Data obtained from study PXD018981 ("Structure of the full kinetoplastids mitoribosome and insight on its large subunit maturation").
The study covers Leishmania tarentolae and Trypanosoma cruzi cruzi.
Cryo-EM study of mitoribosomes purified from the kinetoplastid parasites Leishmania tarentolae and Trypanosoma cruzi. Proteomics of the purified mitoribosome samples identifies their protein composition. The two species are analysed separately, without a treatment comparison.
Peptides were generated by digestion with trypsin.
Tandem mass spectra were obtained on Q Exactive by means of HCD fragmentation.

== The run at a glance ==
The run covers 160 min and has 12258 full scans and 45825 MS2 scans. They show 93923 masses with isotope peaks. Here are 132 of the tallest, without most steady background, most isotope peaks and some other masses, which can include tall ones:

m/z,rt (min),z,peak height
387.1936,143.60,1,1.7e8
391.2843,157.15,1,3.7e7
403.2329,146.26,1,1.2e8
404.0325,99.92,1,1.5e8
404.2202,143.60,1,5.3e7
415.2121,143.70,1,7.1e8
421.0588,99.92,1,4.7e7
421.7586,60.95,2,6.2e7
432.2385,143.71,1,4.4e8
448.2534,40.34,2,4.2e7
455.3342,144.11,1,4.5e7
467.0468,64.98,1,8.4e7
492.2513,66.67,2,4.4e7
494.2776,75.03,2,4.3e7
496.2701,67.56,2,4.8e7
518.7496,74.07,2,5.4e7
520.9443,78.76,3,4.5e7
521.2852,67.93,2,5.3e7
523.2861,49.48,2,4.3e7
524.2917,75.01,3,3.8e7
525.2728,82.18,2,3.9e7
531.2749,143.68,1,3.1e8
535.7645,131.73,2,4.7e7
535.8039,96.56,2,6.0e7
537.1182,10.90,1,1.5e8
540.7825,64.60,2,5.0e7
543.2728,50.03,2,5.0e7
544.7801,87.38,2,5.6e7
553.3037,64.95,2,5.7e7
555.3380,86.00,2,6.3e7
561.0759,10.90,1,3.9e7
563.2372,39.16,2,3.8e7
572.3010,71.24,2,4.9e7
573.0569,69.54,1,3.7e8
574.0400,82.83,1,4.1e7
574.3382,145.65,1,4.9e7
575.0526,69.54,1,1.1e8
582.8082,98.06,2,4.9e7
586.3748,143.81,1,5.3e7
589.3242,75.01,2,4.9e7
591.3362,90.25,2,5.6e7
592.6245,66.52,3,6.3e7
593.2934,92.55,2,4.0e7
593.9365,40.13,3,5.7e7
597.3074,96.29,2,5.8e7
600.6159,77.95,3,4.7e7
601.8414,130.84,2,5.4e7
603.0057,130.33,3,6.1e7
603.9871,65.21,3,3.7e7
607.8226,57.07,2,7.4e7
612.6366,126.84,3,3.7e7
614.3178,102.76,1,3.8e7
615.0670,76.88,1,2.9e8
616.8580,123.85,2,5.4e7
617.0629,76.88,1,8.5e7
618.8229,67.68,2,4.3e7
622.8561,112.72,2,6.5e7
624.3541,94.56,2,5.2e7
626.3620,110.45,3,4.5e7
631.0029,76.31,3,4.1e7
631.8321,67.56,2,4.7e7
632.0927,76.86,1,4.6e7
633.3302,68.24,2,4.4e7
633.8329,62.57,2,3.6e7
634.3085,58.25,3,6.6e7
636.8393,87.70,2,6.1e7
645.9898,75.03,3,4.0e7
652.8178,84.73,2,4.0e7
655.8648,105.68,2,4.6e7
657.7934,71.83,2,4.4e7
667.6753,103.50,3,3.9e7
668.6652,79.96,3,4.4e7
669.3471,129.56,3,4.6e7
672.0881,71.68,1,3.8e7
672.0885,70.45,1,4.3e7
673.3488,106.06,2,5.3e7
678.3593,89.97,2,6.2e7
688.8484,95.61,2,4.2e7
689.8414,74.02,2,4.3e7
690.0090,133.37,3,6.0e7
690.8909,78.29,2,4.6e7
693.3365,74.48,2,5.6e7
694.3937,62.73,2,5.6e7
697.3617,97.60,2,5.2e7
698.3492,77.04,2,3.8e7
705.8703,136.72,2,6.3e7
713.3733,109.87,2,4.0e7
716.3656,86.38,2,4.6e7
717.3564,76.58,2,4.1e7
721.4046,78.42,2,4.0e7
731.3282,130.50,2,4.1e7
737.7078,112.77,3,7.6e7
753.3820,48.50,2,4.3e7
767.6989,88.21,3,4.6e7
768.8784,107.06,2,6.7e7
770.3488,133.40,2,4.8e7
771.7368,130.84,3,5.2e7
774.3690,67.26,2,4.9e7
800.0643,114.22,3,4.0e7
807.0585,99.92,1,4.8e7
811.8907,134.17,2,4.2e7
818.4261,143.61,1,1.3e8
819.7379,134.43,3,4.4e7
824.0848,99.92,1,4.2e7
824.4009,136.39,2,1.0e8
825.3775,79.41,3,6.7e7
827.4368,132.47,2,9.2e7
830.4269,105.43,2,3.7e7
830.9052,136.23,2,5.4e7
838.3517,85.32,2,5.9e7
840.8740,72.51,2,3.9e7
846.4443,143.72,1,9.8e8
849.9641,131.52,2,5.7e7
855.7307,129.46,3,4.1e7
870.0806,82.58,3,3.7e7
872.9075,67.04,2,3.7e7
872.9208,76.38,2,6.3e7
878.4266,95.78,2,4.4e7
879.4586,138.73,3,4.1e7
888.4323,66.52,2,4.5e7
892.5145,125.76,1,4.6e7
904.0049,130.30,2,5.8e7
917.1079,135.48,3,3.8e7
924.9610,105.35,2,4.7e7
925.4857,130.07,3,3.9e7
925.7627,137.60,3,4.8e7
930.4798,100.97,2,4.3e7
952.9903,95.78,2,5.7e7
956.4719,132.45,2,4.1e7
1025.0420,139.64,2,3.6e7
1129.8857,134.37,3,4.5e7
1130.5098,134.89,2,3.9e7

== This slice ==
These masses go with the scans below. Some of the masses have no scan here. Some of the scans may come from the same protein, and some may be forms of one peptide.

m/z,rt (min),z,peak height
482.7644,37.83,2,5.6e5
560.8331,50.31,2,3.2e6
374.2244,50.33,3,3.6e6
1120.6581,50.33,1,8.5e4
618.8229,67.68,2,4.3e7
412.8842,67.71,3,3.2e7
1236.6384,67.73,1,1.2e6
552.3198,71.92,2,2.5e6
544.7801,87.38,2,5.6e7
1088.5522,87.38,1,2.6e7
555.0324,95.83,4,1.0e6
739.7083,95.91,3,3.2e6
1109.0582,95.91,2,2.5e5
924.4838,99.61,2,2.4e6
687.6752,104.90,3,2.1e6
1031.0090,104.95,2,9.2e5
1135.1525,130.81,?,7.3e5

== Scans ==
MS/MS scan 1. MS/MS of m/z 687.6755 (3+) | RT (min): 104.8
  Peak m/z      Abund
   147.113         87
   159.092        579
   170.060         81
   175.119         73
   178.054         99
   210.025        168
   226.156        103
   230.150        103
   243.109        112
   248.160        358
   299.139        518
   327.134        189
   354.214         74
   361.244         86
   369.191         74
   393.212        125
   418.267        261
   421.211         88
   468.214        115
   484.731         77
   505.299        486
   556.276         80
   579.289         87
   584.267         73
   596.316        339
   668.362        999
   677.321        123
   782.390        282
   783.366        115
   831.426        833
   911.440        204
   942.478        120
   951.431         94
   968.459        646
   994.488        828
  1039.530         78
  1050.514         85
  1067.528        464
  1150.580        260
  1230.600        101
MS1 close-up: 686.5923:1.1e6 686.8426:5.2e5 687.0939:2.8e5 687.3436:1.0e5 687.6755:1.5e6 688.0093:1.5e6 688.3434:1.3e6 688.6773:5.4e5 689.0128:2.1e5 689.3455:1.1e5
Peak assignments: 668.362: y6, 831.426: y7, 994.488: y8, 968.459: b8, 159.092: Imm-W, 299.139: int(YY-CO), 505.299: y5, 1067.528: b9, 248.160: y2, 596.316: b5, 782.390: b6, 418.267: y4, 1150.580: y10, 911.440: b7, 327.134: int(YY), 243.109: int(QN), 226.156: b2, 230.150: y2-H2O, 1230.600: b10, 951.431: b8-NH3, 421.211: int(YSGI), 579.289: b5-NH3, 147.113: y1, 361.244: y3, 1039.530: a9, 484.731: b8++, 354.214: b3
What it could be:
1. KPQNQWEGVYYYSGITK	very strong, 99%
From: Pentacotripeptide-repeat region of PRORP domain-containing protein (LtaPh_2904451, A0A640KL19)

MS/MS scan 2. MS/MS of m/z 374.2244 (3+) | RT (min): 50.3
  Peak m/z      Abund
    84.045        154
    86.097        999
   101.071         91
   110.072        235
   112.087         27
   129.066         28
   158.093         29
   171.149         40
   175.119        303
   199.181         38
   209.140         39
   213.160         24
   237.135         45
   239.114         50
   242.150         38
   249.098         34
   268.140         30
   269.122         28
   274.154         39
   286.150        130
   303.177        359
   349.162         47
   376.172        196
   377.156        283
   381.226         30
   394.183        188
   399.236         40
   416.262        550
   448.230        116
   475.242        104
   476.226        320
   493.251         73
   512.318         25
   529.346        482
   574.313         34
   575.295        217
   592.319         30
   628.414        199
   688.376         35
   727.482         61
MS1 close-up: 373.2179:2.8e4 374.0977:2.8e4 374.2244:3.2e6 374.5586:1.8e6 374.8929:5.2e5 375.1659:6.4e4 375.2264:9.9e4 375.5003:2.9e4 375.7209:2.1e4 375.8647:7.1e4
Peak assignments: 86.097: Imm-L/I, 416.262: y3, 529.346: y4, 303.177: y2, 476.226: b4-NH3, 175.119: y1, 377.156: b3-NH3, 110.072: Imm-H, 575.295: b5-NH3, 628.414: y5, 376.172: b3-H2O, 394.183: b3, 84.045: Imm-Q-NH3, 286.150: y2-NH3, 475.242: b4-H2O, 101.071: a1, 493.251: b4, 727.482: y6, 239.114: b2-H2O, 237.135: int(HV), 399.236: y3-NH3, 209.140: int(HV-CO), 242.150: int(LQ), 688.376: b6-NH3, 574.313: b5-H2O, 592.319: b5, 158.093: y1-NH3, 112.087: Imm-R-NH3, 512.318: y4-NH3, 213.160: int(VL)
What it could be:
1. QQHVVLLQR	very strong, 99%
From: Pentacotripeptide-repeat region of PRORP domain-containing protein (LtaPh_2904451, A0A640KL19)

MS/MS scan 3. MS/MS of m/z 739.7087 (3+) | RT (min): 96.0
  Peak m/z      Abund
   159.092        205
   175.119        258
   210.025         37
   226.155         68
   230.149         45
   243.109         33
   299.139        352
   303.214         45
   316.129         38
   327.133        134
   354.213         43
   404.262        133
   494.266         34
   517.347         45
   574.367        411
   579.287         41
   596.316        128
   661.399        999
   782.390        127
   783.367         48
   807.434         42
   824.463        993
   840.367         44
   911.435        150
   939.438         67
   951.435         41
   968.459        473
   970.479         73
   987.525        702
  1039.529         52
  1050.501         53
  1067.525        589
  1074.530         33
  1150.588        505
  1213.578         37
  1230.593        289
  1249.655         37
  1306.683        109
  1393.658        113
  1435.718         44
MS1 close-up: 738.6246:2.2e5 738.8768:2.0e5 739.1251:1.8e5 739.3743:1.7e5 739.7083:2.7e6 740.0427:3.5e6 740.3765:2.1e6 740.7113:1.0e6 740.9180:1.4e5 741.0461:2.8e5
Compared with scan 1, this peptide measures about 156.10 Da heavier. The peaks in common include scan 1's b2, b3, b5, b6, b7, b8, b9 and b10. Shifted by that mass: scan 1's y1 to 303.214 (y2 here), y2 to 404.262 (y3 here), y3 to 517.347 (y4 here), y4 to 574.367 (y5 here), y5 to 661.399 (y6 here).
Peak assignments: 661.399: y6, 824.463: y7, 987.525: y8, 1067.525: b9, 1150.588: y9, 968.459: b8, 574.367: y5, 299.139: int(YY-CO), 1230.593: b10, 175.119: y1, 159.092: Imm-W, 911.435: b7, 327.133: int(YY), 404.262: y3, 596.316: b5, 782.390: b6, 1393.658: b11, 1306.683: y11, 226.155: b2, 1050.501: b9-NH3, 1039.529: a9, 303.214: y2, 517.347: y4, 230.149: int(TK), 1435.718: y12, 354.213: b3, 807.434: y7-NH3, 579.287: b5-NH3, 951.435: b8-NH3, 316.129: int(WE), 1249.655: y10, 494.266: y8++, 243.109: int(QN)
What it could be:
1. KPQNQWEGVYYYSGITKR	very strong, 99%
From: Pentacotripeptide-repeat region of PRORP domain-containing protein (LtaPh_2904451, A0A640KL19)

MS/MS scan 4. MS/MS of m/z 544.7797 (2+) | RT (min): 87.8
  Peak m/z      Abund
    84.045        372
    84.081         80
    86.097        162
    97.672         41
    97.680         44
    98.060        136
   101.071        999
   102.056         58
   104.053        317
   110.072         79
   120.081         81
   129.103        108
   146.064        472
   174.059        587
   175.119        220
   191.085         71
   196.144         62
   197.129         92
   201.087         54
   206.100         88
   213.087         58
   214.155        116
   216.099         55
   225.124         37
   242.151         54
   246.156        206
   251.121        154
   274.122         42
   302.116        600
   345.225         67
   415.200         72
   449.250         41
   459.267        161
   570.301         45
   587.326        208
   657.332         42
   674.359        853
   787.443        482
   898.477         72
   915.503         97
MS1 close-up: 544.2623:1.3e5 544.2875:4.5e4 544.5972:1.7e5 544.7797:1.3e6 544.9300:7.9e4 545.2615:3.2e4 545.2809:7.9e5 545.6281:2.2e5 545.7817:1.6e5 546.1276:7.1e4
Peak assignments: 101.071: Imm-Q, 674.359: y6, 302.116: b2, 174.059: b1, 787.443: y7, 146.064: a1, 84.045: Imm-Q-NH3, 104.053: Imm-M, 175.119: y1, 587.326: y5, 246.156: y2, 86.097: Imm-L/I, 459.267: y4, 214.155: int(QL-CO), 915.503: y8, 415.200: b3, 898.477: y8-NH3, 345.225: y3, 216.099: int(SQ), 242.151: int(QL), 570.301: y5-NH3, 274.122: a2, 657.332: y6-NH3, 449.250: y8-H2O++
What it could be:
1. [+42.0106]-MQLSQNVAR	very strong, 99%
From: Pentacotripeptide-repeat region of PRORP domain-containing protein (LtaPh_2904451, A0A640KL19)

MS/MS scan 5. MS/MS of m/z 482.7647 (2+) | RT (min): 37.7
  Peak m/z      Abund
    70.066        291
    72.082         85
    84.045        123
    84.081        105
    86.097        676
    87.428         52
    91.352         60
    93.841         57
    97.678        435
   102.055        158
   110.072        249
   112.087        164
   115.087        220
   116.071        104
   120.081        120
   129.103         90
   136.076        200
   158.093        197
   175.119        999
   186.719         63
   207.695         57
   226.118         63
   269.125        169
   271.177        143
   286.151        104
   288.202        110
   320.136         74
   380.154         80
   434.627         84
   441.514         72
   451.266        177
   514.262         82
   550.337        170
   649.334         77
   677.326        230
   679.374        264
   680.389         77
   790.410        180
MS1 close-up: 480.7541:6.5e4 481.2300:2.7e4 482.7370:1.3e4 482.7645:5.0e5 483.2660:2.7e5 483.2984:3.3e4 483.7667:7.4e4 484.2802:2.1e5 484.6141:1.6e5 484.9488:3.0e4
Peak assignments: 175.119: y1, 86.097: Imm-L/I, 679.374: y5, 677.326: b5, 136.076: Imm-Y, 158.093: y1-NH3, 790.410: b6, 451.266: y3, 550.337: y4, 269.125: b2-NH3, 112.087: Imm-R-NH3, 102.055: a1, 271.177: y2-NH3, 84.045: Imm-E-H2O, 288.202: y2, 286.151: b2, 72.082: Imm-V, 514.262: b4, 649.334: a5
What it could be:
1. EREVYLR	very strong, 99%
From: Pentacotripeptide-repeat region of PRORP domain-containing protein (LtaPh_2904451, A0A640KL19)

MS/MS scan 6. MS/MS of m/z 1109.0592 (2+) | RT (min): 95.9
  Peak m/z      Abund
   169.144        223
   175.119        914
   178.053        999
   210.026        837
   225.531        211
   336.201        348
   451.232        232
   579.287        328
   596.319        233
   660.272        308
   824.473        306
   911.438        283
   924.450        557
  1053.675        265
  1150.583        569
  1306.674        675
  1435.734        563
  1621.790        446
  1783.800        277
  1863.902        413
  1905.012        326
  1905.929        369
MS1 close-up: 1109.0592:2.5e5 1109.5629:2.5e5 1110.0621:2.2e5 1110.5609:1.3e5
The same neutral mass as scan 3, at another charge and at about the same time. Shared peaks include that scan's b5, b7, y1, y7, y9, y11 and y12.
Peak assignments: 175.119: y1, 1306.674: y11, 1150.583: y9, 1435.734: y12, 1621.790: y13, 1863.902: y15, 336.201: b3-H2O, 579.287: b5-NH3, 824.473: y7, 911.438: b7, 596.319: b5, 451.232: b4-NH3
What it could be:
1. KPQNQWEGVYYYSGITKR	strong, 90%
From: Pentacotripeptide-repeat region of PRORP domain-containing protein (LtaPh_2904451, A0A640KL19)

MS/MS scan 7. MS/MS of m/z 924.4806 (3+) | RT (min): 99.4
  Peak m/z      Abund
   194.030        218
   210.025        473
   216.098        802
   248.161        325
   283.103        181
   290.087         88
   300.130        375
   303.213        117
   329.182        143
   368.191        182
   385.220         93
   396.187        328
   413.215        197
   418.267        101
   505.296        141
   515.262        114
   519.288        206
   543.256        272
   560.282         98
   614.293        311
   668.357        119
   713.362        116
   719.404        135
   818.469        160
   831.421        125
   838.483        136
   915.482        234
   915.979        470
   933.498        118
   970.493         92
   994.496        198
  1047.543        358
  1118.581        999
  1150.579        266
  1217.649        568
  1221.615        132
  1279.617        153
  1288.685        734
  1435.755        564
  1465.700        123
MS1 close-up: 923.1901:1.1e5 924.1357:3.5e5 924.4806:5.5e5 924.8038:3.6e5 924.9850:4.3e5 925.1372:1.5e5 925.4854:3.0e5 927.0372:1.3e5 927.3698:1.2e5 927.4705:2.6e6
Peak assignments: 216.098: b2, 1288.685: b11-NH3, 248.161: y2, 1150.579: y10, 994.496: y8, 1279.617: y11, 329.182: b3, 505.296: y5, 838.483: b7, 1221.615: y20++, 831.421: y7, 1465.700: y12, 668.357: y6, 418.267: y4, 970.493: b16++
What it could be:
1. TNLPQRKPQNQWEGVYYYSGITK as its M+1 isotope	strong, 90%
From: Pentacotripeptide-repeat region of PRORP domain-containing protein (LtaPh_2904451, A0A640KL19)

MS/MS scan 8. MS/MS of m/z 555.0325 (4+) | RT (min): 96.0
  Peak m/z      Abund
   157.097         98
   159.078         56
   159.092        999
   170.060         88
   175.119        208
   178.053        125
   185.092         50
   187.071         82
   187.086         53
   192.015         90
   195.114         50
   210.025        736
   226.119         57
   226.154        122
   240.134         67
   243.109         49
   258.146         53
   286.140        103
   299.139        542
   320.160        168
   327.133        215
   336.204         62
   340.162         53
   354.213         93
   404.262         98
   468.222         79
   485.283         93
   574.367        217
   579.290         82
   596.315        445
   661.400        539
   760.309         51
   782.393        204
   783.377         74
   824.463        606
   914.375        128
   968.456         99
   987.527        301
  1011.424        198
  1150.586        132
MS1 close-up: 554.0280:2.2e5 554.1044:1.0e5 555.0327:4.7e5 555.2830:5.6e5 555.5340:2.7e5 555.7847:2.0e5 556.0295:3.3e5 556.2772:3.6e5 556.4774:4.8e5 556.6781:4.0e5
The same neutral mass as scan 6, at another charge and at about the same time. Recurring here: that scan's b5, y1, y7 and y9.
Peak assignments: 159.092: Imm-W, 824.463: y7, 299.139: int(YY-CO), 661.400: y6, 596.315: b5, 987.527: y8, 574.367: y5, 327.133: int(YY), 175.119: y1, 782.393: b6, 320.160: int(GVY), 1150.586: y9, 226.154: b2, 286.140: int(EGV), 968.456: b8, 404.262: y3, 157.097: int(GV), 354.213: b3, 187.071: int(EG), 579.290: b5-NH3, 468.222: int(PQNQ), 240.134: int(SGI-H2O), 336.204: b3-H2O, 226.119: b4-NH3++, 159.078: int(EG-CO), 258.146: int(SGI), 340.162: int(PQN), 243.109: int(QN)
What it could be:
1. KPQNQWEGVYYYSGITKR	very strong, 99%
From: Pentacotripeptide-repeat region of PRORP domain-containing protein (LtaPh_2904451, A0A640KL19)

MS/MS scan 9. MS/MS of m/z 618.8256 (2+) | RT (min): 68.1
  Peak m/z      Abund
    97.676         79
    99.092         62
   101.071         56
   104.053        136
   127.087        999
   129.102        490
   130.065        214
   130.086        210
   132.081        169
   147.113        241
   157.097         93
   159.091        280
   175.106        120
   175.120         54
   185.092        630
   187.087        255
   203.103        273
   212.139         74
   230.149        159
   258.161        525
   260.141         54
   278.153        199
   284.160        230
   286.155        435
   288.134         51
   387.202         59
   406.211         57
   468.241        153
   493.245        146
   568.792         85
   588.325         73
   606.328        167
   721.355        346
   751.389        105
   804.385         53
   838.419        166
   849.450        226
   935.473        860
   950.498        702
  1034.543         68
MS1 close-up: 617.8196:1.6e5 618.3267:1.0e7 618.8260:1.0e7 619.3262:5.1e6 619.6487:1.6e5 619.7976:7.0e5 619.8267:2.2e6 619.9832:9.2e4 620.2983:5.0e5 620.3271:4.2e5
Peak assignments: 935.473: y7, 185.092: b2-H2O, 203.103: b2, 284.160: b3-H2O, 838.419: y6, 468.241: y7++, 175.106: a2, 751.389: y5, 588.325: y4, 1034.543: y8, 175.120: y1
What it could be:
1. TTVPSYYHIR	strong, 95%
From: Pentacotripeptide-repeat region of PRORP domain-containing protein (LtaPh_2904451, A0A640KL19)
Probable co-eluting peptide: VWTKDLSQMK, charge 2, m/z 618.33; its peaks: 147.113: y1, 278.153: y2, 286.155: b2, 387.202: b3, 406.211: y3, 493.245: y4, 606.328: y5, 721.355: y6, 849.450: y7, 950.498: y8

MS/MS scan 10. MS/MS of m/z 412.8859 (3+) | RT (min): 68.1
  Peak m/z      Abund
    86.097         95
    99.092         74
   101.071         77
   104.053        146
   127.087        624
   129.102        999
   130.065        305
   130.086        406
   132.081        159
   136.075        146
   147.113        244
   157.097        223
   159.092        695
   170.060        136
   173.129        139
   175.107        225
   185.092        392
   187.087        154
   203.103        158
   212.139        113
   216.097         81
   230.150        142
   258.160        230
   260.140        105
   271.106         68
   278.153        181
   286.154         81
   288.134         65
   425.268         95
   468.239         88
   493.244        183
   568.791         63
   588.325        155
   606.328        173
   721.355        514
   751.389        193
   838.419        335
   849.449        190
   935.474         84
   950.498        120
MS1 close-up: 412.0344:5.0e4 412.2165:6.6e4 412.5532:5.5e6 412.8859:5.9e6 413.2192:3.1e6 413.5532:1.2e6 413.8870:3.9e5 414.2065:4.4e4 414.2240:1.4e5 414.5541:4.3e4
The same neutral mass as scan 9, in a different charge state and at about the same time. Shared peaks include that scan's b2, y4, y5, y6, y7 and y7++.
Peak assignments: 185.092: b2-H2O, 838.419: y6, 175.107: a2, 751.389: y5, 203.103: b2, 588.325: y4, 136.075: Imm-Y, 86.097: Imm-L/I, 468.239: y7++, 935.474: y7, 286.154: y4-NH3++
What it could be:
1. TTVPSYYHIR	strong, 95%
From: Pentacotripeptide-repeat region of PRORP domain-containing protein (LtaPh_2904451, A0A640KL19)
Probable co-eluting peptide: VWTKDLSQMK, charge 3, m/z 412.55; its peaks: 147.113: y1, 278.153: y2, 493.244: y4, 606.328: y5, 721.355: y6, 849.449: y7, 950.498: y8

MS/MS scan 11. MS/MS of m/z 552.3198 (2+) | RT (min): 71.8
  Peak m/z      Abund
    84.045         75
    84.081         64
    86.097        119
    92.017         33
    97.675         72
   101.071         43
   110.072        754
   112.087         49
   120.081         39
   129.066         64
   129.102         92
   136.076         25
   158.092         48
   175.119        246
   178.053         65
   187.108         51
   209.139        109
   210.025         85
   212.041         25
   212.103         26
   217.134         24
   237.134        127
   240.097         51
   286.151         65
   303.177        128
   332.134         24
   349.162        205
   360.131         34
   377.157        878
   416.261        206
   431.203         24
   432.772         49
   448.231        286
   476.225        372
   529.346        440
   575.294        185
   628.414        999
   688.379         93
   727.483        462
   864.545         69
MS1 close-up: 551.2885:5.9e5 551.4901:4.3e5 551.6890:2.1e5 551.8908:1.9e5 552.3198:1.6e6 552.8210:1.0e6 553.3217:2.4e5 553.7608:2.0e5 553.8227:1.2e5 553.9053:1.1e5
Against scan 2, the neutral mass is about 17.03 Da lighter. The peaks in common include that scan's y1, y2, y3, y4, y5 and y6. Moved by the same mass: that scan's b3 to 377.157, b4 to 476.225, b5 to 575.294.
Peak assignments: 628.414: y5, 377.157: b3, 110.072: Imm-H, 727.483: y6, 529.346: y4, 476.225: b4, 448.231: a4, 175.119: y1, 416.261: y3, 349.162: a3, 575.294: b5, 303.177: y2, 237.134: int(HV), 86.097: Imm-L/I, 209.139: int(HV-CO), 688.379: b6, 84.045: a1, 864.545: y7, 286.151: y2-NH3, 240.097: b2, 432.772: y7++, 112.087: Imm-R-NH3, 158.092: y1-NH3, 101.071: Imm-Q, 360.131: b3-NH3, 212.103: a2
What it could be:
1. [-17.0265]-QQHVVLLQR	very strong, 99%
From: Pentacotripeptide-repeat region of PRORP domain-containing protein (LtaPh_2904451, A0A640KL19)

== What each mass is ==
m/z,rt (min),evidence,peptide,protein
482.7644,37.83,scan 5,EREVYLR,Pentacotripeptide-repeat region of PRORP domain-containing protein (A0A640KL19)
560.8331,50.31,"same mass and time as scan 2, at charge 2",QQHVVLLQR,Pentacotripeptide-repeat region of PRORP domain-containing protein (A0A640KL19)
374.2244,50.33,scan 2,QQHVVLLQR,Pentacotripeptide-repeat region of PRORP domain-containing protein (A0A640KL19)
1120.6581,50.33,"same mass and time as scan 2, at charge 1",QQHVVLLQR,Pentacotripeptide-repeat region of PRORP domain-containing protein (A0A640KL19)
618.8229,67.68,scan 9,TTVPSYYHIR,Pentacotripeptide-repeat region of PRORP domain-containing protein (A0A640KL19)
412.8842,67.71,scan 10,TTVPSYYHIR,Pentacotripeptide-repeat region of PRORP domain-containing protein (A0A640KL19)
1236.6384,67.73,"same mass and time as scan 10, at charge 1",TTVPSYYHIR,Pentacotripeptide-repeat region of PRORP domain-containing protein (A0A640KL19)
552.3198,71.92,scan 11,[-17.0265]-QQHVVLLQR,Pentacotripeptide-repeat region of PRORP domain-containing protein (A0A640KL19)
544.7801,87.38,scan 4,[+42.0106]-MQLSQNVAR,Pentacotripeptide-repeat region of PRORP domain-containing protein (A0A640KL19)
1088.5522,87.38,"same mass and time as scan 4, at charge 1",[+42.0106]-MQLSQNVAR,Pentacotripeptide-repeat region of PRORP domain-containing protein (A0A640KL19)
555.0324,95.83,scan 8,KPQNQWEGVYYYSGITKR,Pentacotripeptide-repeat region of PRORP domain-containing protein (A0A640KL19)
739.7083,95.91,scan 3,KPQNQWEGVYYYSGITKR,Pentacotripeptide-repeat region of PRORP domain-containing protein (A0A640KL19)
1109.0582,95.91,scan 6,KPQNQWEGVYYYSGITKR,Pentacotripeptide-repeat region of PRORP domain-containing protein (A0A640KL19)
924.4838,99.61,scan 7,TNLPQRKPQNQWEGVYYYSGITK as its M+1 isotope,Pentacotripeptide-repeat region of PRORP domain-containing protein (A0A640KL19)
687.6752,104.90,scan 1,KPQNQWEGVYYYSGITK,Pentacotripeptide-repeat region of PRORP domain-containing protein (A0A640KL19)
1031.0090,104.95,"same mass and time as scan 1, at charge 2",KPQNQWEGVYYYSGITK,Pentacotripeptide-repeat region of PRORP domain-containing protein (A0A640KL19)
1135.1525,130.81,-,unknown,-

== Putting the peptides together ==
- Scans 1, 2, 3, 4, 5, 6, 7, 8, 9, 10 and 11: 7 peptides of Pentacotripeptide-repeat region of PRORP domain-containing protein (LtaPh_2904451, A0A640KL19). These scans cover residues 1-52 and 55-61 of its 564 residues.